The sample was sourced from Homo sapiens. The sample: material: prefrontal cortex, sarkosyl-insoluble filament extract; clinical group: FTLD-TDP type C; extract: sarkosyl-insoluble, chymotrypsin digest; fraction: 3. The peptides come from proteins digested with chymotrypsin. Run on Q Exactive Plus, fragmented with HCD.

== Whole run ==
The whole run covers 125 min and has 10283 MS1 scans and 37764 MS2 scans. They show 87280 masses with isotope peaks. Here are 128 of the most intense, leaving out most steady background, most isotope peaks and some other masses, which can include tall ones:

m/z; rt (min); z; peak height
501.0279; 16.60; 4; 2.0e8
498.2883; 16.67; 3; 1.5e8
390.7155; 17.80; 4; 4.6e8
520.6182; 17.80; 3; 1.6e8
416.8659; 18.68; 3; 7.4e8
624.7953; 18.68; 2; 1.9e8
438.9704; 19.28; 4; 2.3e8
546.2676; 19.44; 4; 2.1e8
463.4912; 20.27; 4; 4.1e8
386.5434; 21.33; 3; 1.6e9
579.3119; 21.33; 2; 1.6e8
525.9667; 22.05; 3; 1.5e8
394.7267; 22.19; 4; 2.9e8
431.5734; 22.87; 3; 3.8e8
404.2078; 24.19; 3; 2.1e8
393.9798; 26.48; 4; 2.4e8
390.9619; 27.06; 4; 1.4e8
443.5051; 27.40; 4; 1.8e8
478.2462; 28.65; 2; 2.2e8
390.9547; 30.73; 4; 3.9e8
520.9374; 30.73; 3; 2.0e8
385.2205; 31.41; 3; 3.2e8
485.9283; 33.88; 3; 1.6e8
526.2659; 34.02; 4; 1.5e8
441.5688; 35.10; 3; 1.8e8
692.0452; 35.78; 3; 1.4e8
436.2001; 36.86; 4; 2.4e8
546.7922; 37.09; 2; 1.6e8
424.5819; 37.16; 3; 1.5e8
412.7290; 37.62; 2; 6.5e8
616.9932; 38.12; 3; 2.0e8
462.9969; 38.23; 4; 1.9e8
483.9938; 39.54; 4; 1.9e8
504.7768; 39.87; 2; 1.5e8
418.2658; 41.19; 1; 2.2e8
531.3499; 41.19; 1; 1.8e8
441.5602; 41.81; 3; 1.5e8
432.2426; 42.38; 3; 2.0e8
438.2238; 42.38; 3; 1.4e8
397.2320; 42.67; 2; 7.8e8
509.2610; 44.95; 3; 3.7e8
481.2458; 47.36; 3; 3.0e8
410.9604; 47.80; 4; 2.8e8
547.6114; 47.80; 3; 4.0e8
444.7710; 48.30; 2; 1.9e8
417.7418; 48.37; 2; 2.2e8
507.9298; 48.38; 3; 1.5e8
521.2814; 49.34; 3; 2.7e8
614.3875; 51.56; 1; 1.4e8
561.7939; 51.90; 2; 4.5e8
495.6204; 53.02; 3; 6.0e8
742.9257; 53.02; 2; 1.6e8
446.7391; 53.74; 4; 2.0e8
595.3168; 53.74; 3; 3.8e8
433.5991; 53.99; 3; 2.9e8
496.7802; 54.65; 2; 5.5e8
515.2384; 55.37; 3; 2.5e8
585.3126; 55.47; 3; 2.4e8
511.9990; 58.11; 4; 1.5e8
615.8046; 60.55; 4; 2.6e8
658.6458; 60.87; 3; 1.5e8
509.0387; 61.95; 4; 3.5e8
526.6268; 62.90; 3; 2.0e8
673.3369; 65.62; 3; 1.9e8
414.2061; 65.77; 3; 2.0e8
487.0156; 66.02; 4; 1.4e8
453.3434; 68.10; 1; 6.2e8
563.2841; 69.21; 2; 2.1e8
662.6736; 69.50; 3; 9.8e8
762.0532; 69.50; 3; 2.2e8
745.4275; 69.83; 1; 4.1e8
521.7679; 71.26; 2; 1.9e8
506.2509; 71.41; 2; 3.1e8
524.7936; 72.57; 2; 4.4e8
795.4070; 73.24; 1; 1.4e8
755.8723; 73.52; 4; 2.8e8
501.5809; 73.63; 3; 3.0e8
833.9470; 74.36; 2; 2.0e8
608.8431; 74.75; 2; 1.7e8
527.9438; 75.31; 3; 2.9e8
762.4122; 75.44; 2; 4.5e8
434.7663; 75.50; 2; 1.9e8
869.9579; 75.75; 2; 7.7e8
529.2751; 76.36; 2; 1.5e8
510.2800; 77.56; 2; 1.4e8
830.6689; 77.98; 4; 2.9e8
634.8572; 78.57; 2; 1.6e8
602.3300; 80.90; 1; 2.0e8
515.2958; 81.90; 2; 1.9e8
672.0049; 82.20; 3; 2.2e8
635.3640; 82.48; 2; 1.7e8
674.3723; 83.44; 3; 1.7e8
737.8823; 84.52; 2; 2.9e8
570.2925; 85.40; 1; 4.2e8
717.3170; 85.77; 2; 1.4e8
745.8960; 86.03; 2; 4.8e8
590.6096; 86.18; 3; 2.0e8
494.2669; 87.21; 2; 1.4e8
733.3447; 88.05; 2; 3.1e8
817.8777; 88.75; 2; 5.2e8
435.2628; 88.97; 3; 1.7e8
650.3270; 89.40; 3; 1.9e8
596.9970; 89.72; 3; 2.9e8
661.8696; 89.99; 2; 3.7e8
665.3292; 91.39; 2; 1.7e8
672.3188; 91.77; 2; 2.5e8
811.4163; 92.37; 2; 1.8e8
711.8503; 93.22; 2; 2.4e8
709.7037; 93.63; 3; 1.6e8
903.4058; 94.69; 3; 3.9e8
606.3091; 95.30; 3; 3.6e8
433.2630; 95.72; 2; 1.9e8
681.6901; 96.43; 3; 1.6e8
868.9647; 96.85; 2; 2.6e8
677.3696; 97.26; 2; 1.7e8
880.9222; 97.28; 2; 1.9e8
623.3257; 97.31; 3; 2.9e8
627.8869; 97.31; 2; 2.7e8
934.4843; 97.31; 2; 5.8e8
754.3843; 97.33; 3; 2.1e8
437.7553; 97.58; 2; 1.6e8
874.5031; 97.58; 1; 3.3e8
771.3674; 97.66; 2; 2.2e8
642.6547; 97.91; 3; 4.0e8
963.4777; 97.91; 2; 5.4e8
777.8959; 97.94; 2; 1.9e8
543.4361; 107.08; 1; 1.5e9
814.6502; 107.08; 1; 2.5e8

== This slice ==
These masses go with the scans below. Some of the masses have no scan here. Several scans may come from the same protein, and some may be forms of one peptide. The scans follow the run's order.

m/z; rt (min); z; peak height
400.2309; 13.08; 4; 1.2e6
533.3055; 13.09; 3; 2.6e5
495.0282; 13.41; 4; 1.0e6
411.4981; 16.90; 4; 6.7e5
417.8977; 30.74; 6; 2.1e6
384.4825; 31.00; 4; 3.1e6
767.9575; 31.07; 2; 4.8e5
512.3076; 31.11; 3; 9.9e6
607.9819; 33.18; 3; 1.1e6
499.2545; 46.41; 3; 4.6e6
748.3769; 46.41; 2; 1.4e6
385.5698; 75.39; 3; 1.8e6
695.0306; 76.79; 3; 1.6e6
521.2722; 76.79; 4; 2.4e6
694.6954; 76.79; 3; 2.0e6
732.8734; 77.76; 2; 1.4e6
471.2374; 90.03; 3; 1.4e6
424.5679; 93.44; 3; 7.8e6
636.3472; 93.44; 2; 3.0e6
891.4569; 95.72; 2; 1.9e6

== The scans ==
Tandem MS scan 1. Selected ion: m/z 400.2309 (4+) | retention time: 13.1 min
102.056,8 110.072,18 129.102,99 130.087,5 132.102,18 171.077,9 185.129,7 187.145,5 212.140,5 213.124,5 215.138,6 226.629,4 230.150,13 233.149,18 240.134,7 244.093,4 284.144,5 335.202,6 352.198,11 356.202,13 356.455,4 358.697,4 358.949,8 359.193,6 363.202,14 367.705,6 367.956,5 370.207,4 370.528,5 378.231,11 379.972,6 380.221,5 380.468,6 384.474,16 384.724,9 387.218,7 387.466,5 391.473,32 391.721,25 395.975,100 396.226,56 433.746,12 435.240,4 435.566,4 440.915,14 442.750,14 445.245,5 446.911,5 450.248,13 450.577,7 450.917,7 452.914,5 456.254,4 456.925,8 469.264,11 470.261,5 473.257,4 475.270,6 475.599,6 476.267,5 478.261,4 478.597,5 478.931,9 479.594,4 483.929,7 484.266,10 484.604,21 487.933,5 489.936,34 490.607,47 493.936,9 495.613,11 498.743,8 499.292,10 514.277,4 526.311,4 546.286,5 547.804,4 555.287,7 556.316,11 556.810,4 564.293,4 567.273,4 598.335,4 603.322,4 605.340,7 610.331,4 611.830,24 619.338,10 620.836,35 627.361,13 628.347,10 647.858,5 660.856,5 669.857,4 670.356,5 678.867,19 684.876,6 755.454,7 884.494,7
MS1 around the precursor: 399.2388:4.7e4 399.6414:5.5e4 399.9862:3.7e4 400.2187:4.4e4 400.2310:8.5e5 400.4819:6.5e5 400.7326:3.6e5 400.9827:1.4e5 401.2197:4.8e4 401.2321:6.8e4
Putative peptide: KTKENLEKTRHTL - 0.99
Protein: Caveolae-associated protein 1 (CAVIN1, Q6NZI2)
Matched peaks:
102.056: Imm-E
110.072: Imm-H
132.102: y1
212.140: b2-H2O
213.124: b2-NH3
215.138: y2-H2O
230.150: b2
233.149: y2
352.198: y3-H2O
359.193: internal TKE
370.207: y3
378.231: y6^2
395.975: precursor-NH3^4
396.226: precursor-NH3^4 iso1
433.746: y7-H2O^2
442.750: y7^2
456.925: y11^3
470.261: b4-NH3
490.607: y12^3
499.292: y8^2
526.311: y4
547.804: y9-NH3^2
556.316: y9^2
610.331: y5-NH3
611.830: y10-H2O^2
620.836: y10^2
627.361: y5
684.876: y11^2
755.454: y6
884.494: y7

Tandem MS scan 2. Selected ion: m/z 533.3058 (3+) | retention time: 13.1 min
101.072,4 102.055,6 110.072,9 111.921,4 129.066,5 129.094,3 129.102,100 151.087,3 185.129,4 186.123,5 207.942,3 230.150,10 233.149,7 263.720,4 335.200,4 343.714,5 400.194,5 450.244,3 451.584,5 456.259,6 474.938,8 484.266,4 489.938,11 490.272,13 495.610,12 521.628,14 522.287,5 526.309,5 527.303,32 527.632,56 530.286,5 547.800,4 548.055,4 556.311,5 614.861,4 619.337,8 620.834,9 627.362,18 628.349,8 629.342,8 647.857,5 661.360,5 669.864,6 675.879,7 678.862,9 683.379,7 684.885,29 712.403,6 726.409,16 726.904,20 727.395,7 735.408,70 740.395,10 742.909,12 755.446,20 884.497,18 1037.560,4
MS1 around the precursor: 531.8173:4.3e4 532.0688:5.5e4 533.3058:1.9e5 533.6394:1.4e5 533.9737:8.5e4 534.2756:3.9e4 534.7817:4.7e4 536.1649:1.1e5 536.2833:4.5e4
Same neutral mass as scan 1, in a different charge state and at about the same time. The peaks in common include scan 1's y2, y4, y5, y6, y7, y9^2, y10^2 and y11^2.
Putative peptide: KTKENLEKTRHTL - 0.99
Protein: Caveolae-associated protein 1 (CAVIN1, Q6NZI2)
Matched peaks:
102.055: Imm-E
110.072: Imm-H
230.150: b2
233.149: y2
526.309: y4
527.303: precursor-H2O^3
527.632: precursor-NH3^3
547.800: y9-NH3^2
556.311: y9^2
614.861: b10^2
620.834: y10^2
627.362: y5
675.879: y11-H2O^2
683.379: b11^2
684.885: y11^2
726.409: y12-H2O^2
726.904: y12-NH3^2
735.408: y12^2
755.446: y6
884.497: y7

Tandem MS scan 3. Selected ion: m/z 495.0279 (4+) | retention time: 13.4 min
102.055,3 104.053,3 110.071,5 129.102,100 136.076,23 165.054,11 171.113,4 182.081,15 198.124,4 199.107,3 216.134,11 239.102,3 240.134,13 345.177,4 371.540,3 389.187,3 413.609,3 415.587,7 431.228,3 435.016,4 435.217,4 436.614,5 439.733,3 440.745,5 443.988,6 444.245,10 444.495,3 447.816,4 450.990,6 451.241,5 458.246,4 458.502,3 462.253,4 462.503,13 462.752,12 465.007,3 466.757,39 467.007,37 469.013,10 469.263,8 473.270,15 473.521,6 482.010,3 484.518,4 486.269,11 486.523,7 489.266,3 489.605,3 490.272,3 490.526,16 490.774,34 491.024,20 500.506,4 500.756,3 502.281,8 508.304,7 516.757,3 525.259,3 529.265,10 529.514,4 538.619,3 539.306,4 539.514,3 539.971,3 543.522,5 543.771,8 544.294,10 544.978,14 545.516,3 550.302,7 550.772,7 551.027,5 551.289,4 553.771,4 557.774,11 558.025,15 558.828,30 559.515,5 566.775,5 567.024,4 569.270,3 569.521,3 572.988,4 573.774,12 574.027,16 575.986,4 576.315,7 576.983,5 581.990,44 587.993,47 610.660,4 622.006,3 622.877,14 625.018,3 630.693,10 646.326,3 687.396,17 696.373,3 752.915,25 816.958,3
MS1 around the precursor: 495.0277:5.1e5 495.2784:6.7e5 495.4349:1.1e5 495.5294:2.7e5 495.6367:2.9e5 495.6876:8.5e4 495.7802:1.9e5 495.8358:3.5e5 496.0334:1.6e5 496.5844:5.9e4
Putative peptide: SKEKMEKTKVRTRENL - 0.99
Protein: Caveolae-associated protein 1 (CAVIN1, Q6NZI2)
Matched peaks:
102.055: Imm-E
104.053: Imm-M
198.124: b2-H2O
199.107: b2-NH3
216.134: b2
345.177: b3
389.187: internal EKM
415.587: y10^3
431.228: b7^2
473.270: b4
490.526: precursor-H2O^4
490.774: precursor-NH3^4
491.024: precursor-NH3^4 iso1
502.281: y12^3
508.304: y8^2
544.978: y13^3
558.828: y9^2
587.993: y14^3
622.877: y10^2
630.693: y15^3
687.396: y11^2
752.915: y12^2
816.958: y13^2

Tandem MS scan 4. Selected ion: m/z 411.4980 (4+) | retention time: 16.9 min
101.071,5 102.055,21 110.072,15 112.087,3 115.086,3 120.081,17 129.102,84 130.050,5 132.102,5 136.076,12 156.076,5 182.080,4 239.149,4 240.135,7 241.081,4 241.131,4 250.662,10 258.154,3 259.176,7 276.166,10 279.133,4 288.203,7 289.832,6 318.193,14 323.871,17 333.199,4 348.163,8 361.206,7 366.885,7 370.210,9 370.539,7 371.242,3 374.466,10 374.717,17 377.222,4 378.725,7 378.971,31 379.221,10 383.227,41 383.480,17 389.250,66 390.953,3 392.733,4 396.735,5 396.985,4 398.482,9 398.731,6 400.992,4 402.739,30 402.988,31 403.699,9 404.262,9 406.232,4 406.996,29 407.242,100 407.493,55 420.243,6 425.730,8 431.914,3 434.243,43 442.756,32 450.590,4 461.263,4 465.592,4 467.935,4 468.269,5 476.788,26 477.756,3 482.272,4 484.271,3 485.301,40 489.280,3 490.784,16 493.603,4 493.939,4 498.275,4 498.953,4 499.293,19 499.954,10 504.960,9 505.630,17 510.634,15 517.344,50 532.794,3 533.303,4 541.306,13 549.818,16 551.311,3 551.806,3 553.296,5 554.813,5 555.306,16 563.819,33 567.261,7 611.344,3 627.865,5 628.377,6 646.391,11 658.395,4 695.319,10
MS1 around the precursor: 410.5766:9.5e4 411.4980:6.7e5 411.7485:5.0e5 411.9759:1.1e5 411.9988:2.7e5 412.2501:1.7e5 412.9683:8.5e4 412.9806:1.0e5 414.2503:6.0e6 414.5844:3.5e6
Putative peptide: KVRTRENLEKTRL - 0.99
Protein: Caveolae-associated protein 1 (CAVIN1, Q6NZI2)
Matched peaks:
102.055: Imm-E
112.087: Imm-R-NH3
132.102: y1
250.662: y4-NH3^2
259.176: y4^2
288.203: y2
333.199: b8^3
371.242: y3-H2O
377.222: b6-NH3^2
389.250: y3
406.996: precursor-H2O^4
407.242: precursor-NH3^4
407.493: precursor-NH3^4 iso1
434.243: b7-NH3^2
442.756: b7^2
490.784: b8-NH3^2
499.293: b8^2
505.630: y12^3
517.344: y4
554.813: b9-H2O^2
555.306: b9-NH3^2
563.819: b9^2
627.865: b10^2
628.377: y5-H2O
646.391: y5

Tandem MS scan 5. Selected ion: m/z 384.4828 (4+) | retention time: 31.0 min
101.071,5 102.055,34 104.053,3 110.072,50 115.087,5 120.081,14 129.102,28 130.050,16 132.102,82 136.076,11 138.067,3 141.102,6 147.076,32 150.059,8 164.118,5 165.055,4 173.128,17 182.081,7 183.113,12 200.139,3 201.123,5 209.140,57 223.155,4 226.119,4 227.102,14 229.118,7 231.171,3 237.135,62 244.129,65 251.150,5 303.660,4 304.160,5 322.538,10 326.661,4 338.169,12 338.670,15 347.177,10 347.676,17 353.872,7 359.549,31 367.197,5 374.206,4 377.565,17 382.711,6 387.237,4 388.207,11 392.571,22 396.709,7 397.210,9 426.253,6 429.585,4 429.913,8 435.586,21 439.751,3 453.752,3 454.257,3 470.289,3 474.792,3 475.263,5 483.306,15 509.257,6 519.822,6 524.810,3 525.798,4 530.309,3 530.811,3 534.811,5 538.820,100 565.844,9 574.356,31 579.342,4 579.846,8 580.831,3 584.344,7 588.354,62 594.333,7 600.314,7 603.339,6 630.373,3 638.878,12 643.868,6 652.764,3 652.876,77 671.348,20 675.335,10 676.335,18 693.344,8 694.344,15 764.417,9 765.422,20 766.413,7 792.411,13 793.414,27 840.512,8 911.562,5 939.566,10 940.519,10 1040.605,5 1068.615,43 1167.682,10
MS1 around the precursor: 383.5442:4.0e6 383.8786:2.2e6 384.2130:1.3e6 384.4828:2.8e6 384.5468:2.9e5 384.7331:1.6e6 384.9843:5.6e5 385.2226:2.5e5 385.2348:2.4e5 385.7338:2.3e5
Putative peptide: HVKKIREGQVEVL - 0.99
Protein: Caveolae-associated protein 1 (CAVIN1, Q6NZI2)
Matched peaks:
101.071: Imm-Q
102.055: Imm-E
110.072: Imm-H
132.102: y1
201.123: internal VE-CO
209.140: a2
229.118: internal VE
231.171: y2
237.135: b2
359.549: b9^3
392.571: b10^3
435.586: b11^3
474.792: b8^2
530.309: b9-NH3^2
530.811: b9-NH3^2 iso1
538.820: b9^2
579.846: b10-NH3^2
588.354: b10^2
643.868: b11-H2O^2
652.876: b11^2

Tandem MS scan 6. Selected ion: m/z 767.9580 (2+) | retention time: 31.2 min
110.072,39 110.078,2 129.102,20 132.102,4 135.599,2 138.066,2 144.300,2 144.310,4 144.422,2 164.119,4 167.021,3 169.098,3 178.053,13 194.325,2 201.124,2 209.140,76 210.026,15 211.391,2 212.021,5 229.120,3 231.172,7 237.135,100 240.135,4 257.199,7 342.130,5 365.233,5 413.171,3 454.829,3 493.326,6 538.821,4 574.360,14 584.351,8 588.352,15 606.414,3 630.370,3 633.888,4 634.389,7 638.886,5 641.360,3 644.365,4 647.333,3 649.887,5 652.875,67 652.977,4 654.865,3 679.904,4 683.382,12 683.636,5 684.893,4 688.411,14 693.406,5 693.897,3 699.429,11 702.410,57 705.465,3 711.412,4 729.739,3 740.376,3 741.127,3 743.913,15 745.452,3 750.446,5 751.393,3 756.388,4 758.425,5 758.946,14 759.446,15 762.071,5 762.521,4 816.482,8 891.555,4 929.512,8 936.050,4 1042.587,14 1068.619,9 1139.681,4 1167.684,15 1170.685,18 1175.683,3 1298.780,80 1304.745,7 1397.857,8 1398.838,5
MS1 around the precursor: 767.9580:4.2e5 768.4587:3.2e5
The same neutral mass as scan 5, in a different charge state and at about the same time. Shared peaks include that scan's b2, b9^2, b10^2, b11^2, y1 and y2.
Putative peptide: HVKKIREGQVEVL - 0.99
Protein: Caveolae-associated protein 1 (CAVIN1, Q6NZI2)
Matched peaks:
110.072: Imm-H
132.102: y1
201.124: internal VE-CO
209.140: a2
229.120: internal VE
231.172: y2
237.135: b2
257.199: internal KK
365.233: b3
493.326: b4
538.821: b9^2
588.352: b10^2
606.414: b5
644.365: y6
649.887: y11^2
652.875: b11^2
693.406: b12-H2O^2
693.897: b12-NH3^2
699.429: y12^2
702.410: b12^2
756.388: y7-NH3
758.946: precursor-H2O^2
759.446: precursor-NH3^2
762.521: b6
891.555: b7
929.512: y8
1042.587: y9
1170.685: y10
1175.683: b10
1298.780: y11
1304.745: b11
1397.857: y12

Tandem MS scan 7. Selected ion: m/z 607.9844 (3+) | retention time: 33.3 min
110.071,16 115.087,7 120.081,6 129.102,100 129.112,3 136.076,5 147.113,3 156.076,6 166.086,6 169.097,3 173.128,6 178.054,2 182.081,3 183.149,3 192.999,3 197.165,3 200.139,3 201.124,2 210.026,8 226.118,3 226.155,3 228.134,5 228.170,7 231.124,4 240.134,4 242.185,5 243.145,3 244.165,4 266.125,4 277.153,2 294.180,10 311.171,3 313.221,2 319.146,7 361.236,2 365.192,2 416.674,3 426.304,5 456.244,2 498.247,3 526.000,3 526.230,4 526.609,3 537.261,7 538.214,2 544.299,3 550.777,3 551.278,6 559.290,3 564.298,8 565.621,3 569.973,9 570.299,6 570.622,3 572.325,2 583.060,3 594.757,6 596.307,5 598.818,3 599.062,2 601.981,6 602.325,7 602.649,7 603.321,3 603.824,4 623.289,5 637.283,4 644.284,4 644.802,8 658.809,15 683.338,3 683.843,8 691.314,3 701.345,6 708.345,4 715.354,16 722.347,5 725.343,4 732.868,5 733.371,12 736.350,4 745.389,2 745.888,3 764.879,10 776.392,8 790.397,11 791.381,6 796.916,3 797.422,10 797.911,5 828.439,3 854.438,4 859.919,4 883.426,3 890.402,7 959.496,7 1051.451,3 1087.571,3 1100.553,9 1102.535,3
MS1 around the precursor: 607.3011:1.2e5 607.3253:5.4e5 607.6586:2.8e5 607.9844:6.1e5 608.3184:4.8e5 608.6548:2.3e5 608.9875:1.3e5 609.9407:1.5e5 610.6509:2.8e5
Putative peptide: LKHHDGRNN[Deamidated]GDAIVKF - 0.80 or LKHHDGRN[Deamidated]NGDAIVKF - 0.15
The site of the modification is ambiguous.
Protein: RNA-binding protein 12B (RBM12B, Q8IXT5)
Matched peaks, taking the likeliest candidate:
110.071: Imm-H
120.081: Imm-F
129.112: Imm-R
166.086: y1
242.185: b2
277.153: y2-NH3
294.180: y2
361.236: b3-H2O
537.261: b9^2
559.290: y10-NH3^2
596.307: y11^2
601.981: precursor-H2O^3
623.289: b11^2
658.809: b12^2
715.354: b13^2
722.347: y13^2
764.879: b14^2

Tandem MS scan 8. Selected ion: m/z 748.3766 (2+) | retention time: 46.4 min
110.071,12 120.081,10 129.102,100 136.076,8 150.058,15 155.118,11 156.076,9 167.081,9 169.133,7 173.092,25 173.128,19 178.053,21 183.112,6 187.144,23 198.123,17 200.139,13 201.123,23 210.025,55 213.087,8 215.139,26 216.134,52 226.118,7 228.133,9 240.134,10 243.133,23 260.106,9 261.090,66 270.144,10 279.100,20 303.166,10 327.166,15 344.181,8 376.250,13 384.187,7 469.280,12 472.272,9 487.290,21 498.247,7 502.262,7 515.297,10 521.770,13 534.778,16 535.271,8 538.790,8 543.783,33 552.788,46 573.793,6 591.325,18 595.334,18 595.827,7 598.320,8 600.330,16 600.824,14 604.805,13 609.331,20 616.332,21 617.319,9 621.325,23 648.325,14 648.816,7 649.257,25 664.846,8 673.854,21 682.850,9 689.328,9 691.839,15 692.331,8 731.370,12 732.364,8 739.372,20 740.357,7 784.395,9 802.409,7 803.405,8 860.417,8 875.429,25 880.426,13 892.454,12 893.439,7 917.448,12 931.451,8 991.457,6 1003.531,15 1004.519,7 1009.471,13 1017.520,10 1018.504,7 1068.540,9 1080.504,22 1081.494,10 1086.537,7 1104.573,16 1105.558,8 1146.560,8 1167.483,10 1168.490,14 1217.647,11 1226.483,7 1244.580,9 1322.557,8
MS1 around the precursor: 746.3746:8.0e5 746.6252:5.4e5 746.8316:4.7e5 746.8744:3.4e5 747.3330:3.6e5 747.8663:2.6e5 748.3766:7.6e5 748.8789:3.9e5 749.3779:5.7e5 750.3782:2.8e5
Putative peptide: LSSKAEMQKTIEM - 0.99
Protein: RNA-binding protein 12B (RBM12B, Q8IXT5)
Matched peaks:
150.058: y1
173.128: a2
183.112: b2-H2O
187.144: internal TI-CO
198.123: internal SK-H2O
200.139: internal KA
201.123: b2
215.139: internal TI
216.134: internal SK
243.133: internal IE
260.106: internal MQ
261.090: y2-H2O
270.144: b3-H2O
279.100: y2
303.166: internal SSK
344.181: internal TIE
469.280: b5-H2O
487.290: b5
502.262: b9^2
543.783: b10-H2O^2
552.788: b10^2
598.320: b6-H2O
600.330: b11-H2O^2
600.824: b11-NH3^2
604.805: y10^2
609.331: b11^2
616.332: b6
621.325: y5
648.325: y11^2
664.846: b12-H2O^2
673.854: b12^2
691.839: y12^2
731.370: y6-H2O
732.364: y6-NH3
739.372: precursor-H2O^2
875.429: b8
880.426: y7
991.457: y8-H2O
1003.531: b9
1009.471: y8
1080.504: y9
1104.573: b10
1217.647: b11

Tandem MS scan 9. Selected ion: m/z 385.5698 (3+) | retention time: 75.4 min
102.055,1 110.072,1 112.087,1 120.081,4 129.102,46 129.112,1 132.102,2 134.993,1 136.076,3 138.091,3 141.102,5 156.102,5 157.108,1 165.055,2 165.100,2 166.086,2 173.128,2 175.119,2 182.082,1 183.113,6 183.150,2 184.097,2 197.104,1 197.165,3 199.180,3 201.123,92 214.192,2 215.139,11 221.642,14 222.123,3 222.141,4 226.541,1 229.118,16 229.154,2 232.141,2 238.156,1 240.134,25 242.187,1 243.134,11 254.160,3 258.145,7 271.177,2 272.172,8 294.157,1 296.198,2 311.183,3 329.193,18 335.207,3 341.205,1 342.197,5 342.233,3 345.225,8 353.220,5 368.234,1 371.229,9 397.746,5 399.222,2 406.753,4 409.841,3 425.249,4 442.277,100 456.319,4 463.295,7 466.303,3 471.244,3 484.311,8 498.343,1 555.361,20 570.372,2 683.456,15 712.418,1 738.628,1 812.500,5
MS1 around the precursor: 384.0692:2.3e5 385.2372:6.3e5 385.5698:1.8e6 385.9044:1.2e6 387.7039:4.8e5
Putative peptide: DLIEKIPGRL isolated at M+1 - 0.99
Protein: Regulatory-associated protein of mTOR (RPTOR, Q8N122)
Matched peaks:
102.055: Imm-E
112.087: Imm-R-NH3
129.112: Imm-R
132.102: y1
201.123: a2
214.192: internal KI-CO
215.139: internal IE-CO
221.642: y4^2
229.118: b2
240.134: internal EK-H2O
242.187: internal KI
243.134: internal IE
258.145: internal EK
271.177: y2-NH3
311.183: internal PGR
342.233: y6^2
345.225: y3
353.220: internal IEK-H2O
371.229: internal IEK
397.746: y7-H2O^2
406.753: y7^2
425.249: y4-NH3
442.277: y4
463.295: y8^2
471.244: b4
484.311: internal LIEK
555.361: y5
683.456: y6
712.418: b6
812.500: y7

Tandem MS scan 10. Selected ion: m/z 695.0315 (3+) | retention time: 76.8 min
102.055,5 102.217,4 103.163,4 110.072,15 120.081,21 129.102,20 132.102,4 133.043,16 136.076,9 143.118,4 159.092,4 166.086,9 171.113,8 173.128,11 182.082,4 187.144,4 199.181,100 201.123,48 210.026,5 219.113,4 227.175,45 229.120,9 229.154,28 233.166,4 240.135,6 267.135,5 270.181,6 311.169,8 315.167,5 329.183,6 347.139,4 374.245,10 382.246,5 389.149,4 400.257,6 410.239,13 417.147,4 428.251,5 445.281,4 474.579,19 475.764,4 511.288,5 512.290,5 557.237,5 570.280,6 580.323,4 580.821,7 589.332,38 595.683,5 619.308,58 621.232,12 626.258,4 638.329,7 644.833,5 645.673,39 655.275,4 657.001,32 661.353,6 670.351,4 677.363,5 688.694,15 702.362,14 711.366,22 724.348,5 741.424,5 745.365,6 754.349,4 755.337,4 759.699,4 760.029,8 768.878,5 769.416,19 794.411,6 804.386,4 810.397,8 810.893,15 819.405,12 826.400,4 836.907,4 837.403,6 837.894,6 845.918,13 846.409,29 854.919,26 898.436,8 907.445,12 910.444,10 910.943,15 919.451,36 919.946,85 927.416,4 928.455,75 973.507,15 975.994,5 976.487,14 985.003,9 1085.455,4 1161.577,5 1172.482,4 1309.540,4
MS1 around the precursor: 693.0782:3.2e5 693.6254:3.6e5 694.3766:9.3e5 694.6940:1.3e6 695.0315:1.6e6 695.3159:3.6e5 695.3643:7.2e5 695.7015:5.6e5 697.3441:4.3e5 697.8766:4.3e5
Putative peptide: IIFATDEDARRAISRSGGF isolated at M+1 - 0.99
Protein: RNA-binding protein 12B (RBM12B, Q8IXT5)
Matched peaks:
102.055: Imm-E
120.081: Imm-F
166.086: y1
173.128: internal IS-CO
199.181: a2
201.123: internal IS
219.113: internal FA
227.175: b2
374.245: b3
445.281: b4
475.764: y9^2
570.280: y16^3
580.323: y11-H2O^2
580.821: y11-NH3^2
589.332: y11^2
619.308: y17^3
638.329: y12-NH3^2
644.833: b11^2
657.001: y18^3
661.353: b6
688.694: precursor-H2O^3
702.362: y13-H2O^2
711.366: y13^2
768.878: y14^2
794.411: y8
810.397: y15-H2O^2
810.893: y15-NH3^2
819.405: y15^2
845.918: y16-H2O^2
846.409: y16-NH3^2
854.919: y16^2
919.451: y17-H2O^2
919.946: y17-NH3^2
928.455: y17^2
975.994: y18-H2O^2
976.487: y18-NH3^2
985.003: y18^2

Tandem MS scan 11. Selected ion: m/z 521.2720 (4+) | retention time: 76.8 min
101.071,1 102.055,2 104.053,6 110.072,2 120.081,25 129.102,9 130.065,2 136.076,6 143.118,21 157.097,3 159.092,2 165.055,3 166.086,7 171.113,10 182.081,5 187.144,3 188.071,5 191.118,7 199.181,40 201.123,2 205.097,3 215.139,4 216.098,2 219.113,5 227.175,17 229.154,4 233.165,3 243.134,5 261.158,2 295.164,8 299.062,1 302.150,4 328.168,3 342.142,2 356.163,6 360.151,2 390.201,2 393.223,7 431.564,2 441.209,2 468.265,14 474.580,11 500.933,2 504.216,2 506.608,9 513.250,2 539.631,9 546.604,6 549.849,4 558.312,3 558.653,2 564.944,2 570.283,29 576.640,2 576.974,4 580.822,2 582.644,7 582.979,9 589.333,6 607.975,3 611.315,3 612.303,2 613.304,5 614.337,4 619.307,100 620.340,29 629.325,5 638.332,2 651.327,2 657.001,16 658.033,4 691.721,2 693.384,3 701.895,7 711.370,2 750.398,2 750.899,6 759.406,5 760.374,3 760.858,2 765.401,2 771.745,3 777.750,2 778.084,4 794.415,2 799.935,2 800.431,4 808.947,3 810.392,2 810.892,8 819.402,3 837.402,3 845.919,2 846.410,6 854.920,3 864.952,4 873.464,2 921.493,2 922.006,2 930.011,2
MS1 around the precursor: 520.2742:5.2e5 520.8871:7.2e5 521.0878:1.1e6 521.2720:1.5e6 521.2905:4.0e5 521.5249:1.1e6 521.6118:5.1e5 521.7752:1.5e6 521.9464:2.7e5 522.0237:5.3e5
Putative peptide: IIFATDEDARRAISRSGGF - 0.98
Protein: RNA-binding protein 12B (RBM12B, Q8IXT5)
Matched peaks:
102.055: Imm-E
120.081: Imm-F
166.086: y1
191.118: internal FA-CO
199.181: a2
201.123: internal IS
205.097: y2-H2O
219.113: internal FA
227.175: b2
233.165: internal IF-CO
261.158: internal IF
393.223: y11^3
431.564: y12^3
474.580: y13^3
546.604: y15^3
570.283: y16^3
580.822: y11-NH3^2
589.333: y11^2
619.307: y17^3
638.332: y12-NH3^2
657.001: y18^3
711.370: y13^2
794.415: y8
810.392: y15-H2O^2
810.892: y15-NH3^2
819.402: y15^2
845.919: y16-H2O^2
846.410: y16-NH3^2
854.920: y16^2
921.493: b17-H2O^2

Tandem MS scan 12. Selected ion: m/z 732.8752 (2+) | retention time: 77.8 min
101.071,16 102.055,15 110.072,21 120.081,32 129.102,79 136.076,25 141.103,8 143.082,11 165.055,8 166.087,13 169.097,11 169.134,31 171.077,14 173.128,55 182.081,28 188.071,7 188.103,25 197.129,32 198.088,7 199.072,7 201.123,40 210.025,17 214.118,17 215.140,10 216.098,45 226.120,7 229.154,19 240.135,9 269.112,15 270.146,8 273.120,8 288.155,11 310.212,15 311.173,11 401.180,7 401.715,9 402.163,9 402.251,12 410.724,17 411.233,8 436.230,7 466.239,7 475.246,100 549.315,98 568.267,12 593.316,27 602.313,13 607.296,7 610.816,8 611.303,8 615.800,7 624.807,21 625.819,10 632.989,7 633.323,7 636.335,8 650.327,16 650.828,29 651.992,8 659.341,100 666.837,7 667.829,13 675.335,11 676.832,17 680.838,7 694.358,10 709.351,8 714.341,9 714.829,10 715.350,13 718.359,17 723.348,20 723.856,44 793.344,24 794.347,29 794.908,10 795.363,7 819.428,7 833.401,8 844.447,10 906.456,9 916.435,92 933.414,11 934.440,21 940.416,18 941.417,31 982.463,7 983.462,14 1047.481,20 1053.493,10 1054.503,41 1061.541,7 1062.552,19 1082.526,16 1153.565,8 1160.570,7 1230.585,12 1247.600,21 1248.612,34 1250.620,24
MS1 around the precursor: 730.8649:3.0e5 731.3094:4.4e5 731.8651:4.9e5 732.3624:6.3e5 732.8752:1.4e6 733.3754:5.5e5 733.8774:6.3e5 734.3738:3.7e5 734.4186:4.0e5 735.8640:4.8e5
Putative peptide: SLSIDERDLRNF - 0.99
Protein: RNA-binding protein 12B (RBM12B, Q8IXT5)
Matched peaks:
102.055: Imm-E
120.081: Imm-F
166.087: y1
173.128: a2
201.123: b2
270.146: b3-H2O
288.155: b3
401.180: internal DER
401.715: y6-H2O^2
410.724: y6^2
436.230: y3
466.239: y7-H2O^2
475.246: y7^2
549.315: y4
593.316: b10^2
650.327: b11^2
680.838: y11-NH3^2
916.435: b8
1047.481: y8-NH3
1160.570: y9-NH3
1247.600: y10-NH3

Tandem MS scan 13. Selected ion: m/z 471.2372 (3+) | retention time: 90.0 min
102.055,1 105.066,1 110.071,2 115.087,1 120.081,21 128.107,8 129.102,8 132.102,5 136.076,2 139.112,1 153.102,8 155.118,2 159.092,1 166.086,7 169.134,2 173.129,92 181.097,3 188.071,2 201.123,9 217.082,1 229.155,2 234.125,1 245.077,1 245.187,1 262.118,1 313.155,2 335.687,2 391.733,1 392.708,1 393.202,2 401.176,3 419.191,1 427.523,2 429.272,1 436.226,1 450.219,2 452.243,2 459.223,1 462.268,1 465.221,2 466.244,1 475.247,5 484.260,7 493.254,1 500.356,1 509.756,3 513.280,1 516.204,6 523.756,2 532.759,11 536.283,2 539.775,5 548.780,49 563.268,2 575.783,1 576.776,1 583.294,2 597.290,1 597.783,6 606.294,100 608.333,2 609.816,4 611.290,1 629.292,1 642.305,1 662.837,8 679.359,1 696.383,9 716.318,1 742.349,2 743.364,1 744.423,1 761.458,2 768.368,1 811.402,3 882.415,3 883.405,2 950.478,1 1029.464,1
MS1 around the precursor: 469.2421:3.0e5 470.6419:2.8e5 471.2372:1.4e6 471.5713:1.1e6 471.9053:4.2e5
Putative peptide: SIDERDLRNFF - 0.99
Protein: RNA-binding protein 12B (RBM12B, Q8IXT5)
Matched peaks:
102.055: Imm-E
120.081: Imm-F
166.086: y1
173.129: a2
201.123: b2
217.082: internal DE-CO
234.125: internal NF-CO
245.077: internal DE
262.118: internal NF
313.155: y2
401.176: internal DER
484.260: y7^2
493.254: b8^2
516.204: internal DERD
539.775: y8-H2O^2
548.780: y8^2
583.294: y4
597.290: y9-H2O^2
597.783: y9-NH3^2
606.294: y9^2
662.837: y10^2
679.359: y5-NH3
696.383: y5
716.318: b6
811.402: y6
950.478: y7-NH3

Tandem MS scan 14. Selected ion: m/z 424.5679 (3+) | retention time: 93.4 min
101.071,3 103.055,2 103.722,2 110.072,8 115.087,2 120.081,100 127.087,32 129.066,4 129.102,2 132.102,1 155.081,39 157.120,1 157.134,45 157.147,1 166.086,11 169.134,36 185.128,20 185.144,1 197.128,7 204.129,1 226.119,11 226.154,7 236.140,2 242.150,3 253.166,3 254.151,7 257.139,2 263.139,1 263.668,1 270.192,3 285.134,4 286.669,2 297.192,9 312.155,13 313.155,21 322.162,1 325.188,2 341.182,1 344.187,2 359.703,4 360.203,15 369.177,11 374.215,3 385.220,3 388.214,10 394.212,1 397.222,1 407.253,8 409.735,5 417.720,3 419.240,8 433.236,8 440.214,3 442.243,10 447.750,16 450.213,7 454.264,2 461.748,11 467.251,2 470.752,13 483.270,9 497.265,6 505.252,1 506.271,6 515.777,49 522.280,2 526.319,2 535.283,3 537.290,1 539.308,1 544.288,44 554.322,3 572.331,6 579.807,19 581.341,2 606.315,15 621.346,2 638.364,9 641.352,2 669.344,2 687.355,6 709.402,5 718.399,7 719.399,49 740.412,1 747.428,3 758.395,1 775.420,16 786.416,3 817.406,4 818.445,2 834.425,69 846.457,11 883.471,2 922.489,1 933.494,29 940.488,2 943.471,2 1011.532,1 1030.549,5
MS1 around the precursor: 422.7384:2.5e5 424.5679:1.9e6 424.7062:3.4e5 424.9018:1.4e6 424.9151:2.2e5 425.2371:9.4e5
Putative peptide: IAGPVDIRHFF - 0.99
Protein: RNA-binding protein 12B (RBM12B, Q8IXT5)
Matched peaks:
101.071: internal AG-CO
110.072: Imm-H
120.081: Imm-F
127.087: internal GP-CO
129.066: internal AG
155.081: internal GP
157.134: a2
166.086: y1
169.134: internal PV-CO
185.128: b2
197.128: internal PV
226.119: internal AGP
242.150: b3
254.151: internal GPV
257.139: internal HF-CO
270.192: internal IR
285.134: internal HF
312.155: internal PVD
313.155: y2
325.188: internal AGPV
344.187: y8^3
360.203: y5^2
369.177: internal GPVD
385.220: internal DIR
407.253: internal IRH
417.720: y6^2
450.213: y3
467.251: y7^2
515.777: y8^2
522.280: internal DIRH
535.283: b6-H2O
544.288: y9^2
554.322: internal IRHF
579.807: y10^2
581.341: internal PVDIR
606.315: y4
718.399: internal PVDIRH
719.399: y5
817.406: y6-NH3
834.425: y6
933.494: y7
1030.549: y8

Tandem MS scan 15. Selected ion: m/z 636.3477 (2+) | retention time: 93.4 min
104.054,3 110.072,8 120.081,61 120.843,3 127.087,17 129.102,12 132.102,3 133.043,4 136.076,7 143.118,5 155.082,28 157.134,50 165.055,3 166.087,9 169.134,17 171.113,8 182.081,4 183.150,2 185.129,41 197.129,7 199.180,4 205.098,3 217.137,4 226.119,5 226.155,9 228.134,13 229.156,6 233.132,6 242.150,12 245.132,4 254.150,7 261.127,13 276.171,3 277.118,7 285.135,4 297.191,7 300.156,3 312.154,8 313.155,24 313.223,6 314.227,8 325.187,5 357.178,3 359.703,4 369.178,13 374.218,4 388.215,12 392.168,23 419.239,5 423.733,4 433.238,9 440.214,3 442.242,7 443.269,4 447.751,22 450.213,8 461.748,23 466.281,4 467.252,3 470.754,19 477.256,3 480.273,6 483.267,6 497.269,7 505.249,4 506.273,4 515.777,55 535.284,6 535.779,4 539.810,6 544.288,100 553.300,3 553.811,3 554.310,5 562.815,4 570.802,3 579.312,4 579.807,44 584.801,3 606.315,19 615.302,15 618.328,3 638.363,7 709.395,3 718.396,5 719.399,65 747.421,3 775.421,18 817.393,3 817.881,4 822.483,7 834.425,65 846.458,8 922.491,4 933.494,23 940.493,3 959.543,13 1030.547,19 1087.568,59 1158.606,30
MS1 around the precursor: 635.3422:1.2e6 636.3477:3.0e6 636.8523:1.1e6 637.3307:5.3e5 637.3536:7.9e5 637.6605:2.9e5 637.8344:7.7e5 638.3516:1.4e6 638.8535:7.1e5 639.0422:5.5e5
The same neutral mass as scan 14, at another charge and at about the same time. The peaks in common include scan 14's y5, y6, y7, y7^2, y8, y8^2, y9^2 and y10^2.
Putative peptide: IAGPVDIRHFF - 0.99
Protein: RNA-binding protein 12B (RBM12B, Q8IXT5)
Matched peaks:
110.072: Imm-H
120.081: Imm-F
127.087: internal GP-CO
155.082: internal GP
157.134: a2
166.087: y1
169.134: internal PV-CO
185.129: b2
197.129: internal PV
226.119: internal AGP
242.150: b3
254.150: internal GPV
285.135: internal HF
312.154: internal PVD
313.155: y2
325.187: internal AGPV
369.178: internal GPVD
450.213: y3
467.252: y7^2
480.273: b9^2
515.777: y8^2
535.284: b6-H2O
535.779: y9-NH3^2
544.288: y9^2
553.300: b6
553.811: b10^2
570.802: y10-H2O^2
579.807: y10^2
606.315: y4
718.396: internal PVDIRH
719.399: y5
817.393: y6-NH3
822.483: b8
834.425: y6
933.494: y7
959.543: b9
1030.547: y8
1087.568: y9
1158.606: y10

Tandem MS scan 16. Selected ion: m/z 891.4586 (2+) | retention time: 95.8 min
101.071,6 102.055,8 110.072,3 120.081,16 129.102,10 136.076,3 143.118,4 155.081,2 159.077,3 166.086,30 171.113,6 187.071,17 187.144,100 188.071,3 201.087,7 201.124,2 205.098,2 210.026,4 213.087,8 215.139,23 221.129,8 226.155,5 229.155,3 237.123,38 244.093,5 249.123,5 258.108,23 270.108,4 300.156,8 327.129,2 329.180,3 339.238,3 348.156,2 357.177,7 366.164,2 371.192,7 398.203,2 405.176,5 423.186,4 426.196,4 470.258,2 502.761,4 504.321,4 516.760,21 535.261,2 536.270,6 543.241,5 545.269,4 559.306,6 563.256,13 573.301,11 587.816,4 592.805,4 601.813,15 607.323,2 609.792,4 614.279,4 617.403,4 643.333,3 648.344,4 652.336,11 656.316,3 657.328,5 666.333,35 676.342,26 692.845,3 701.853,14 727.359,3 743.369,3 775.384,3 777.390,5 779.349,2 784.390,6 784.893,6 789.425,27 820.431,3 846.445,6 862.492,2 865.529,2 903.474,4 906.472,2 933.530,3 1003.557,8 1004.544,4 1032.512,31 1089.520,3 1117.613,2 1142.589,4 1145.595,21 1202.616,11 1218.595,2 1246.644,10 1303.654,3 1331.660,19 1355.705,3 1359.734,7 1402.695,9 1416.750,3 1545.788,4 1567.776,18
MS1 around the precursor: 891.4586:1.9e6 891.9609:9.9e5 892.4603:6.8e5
Putative peptide: TIPDGGVHIIGGEIGEAF - 0.99
Protein: RNA-binding protein 12B (RBM12B, Q8IXT5)
Matched peaks:
102.055: Imm-E
110.072: Imm-H
120.081: Imm-F
166.086: y1
187.144: a2
215.139: b2
237.123: y2
244.093: internal GGE
258.108: internal GEA
270.108: internal PDG
300.156: internal GEI
327.129: internal PDGG
348.156: y3-H2O
357.177: internal IGGE
366.164: y3
371.192: internal IGEA
405.176: y4-H2O
423.186: y4
426.196: internal PDGGV
536.270: y5
559.306: b12^2
563.256: internal PDGGVH
775.384: y16-H2O^2
777.390: b8
779.349: y8
784.390: y16^2
784.893: y16^2 iso1
1003.557: b10
1117.613: b12
1142.589: y11
1246.644: b13
1355.705: y14
1359.734: b14
1416.750: b15
1545.788: b16
1567.776: y16

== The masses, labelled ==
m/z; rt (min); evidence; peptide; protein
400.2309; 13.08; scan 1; KTKENLEKTRHTL; CAVIN1
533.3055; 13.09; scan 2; KTKENLEKTRHTL; CAVIN1
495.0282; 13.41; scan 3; SKEKMEKTKVRTRENL; CAVIN1
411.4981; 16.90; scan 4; KVRTRENLEKTRL; CAVIN1
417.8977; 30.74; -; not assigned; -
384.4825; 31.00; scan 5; HVKKIREGQVEVL; CAVIN1
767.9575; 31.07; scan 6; HVKKIREGQVEVL; CAVIN1
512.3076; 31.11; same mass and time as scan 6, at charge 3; HVKKIREGQVEVL; CAVIN1
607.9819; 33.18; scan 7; LKHHDGRNN[Deamidated]GDAIVKF (site uncertain); RBM12B
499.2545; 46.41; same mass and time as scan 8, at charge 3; LSSKAEMQKTIEM; RBM12B
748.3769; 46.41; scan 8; LSSKAEMQKTIEM; RBM12B
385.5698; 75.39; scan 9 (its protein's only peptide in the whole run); DLIEKIPGRL isolated at M+1; RPTOR (rests on one peptide)
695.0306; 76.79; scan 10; IIFATDEDARRAISRSGGF isolated at M+1; RBM12B
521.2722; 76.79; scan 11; IIFATDEDARRAISRSGGF; RBM12B
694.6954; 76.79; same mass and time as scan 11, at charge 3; IIFATDEDARRAISRSGGF; RBM12B
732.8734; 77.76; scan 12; SLSIDERDLRNF; RBM12B
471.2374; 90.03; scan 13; SIDERDLRNFF; RBM12B
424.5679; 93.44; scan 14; IAGPVDIRHFF; RBM12B
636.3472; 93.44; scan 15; IAGPVDIRHFF; RBM12B
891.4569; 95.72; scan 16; TIPDGGVHIIGGEIGEAF; RBM12B

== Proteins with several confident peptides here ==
- Scans 1, 2, 3, 4, 5 and 6: 4 peptides of Caveolae-associated protein 1 (CAVIN1, Q6NZI2). These scans cover residues 237-270 and 324-336 of its 390 residues.
- Scans 7, 8, 10, 11, 12, 13, 14, 15 and 16: 7 peptides of RNA-binding protein 12B (RBM12B, Q8IXT5). These scans cover residues 13-23, 27-63, 73-85, 186-201 and 292-304 of its 1001 residues.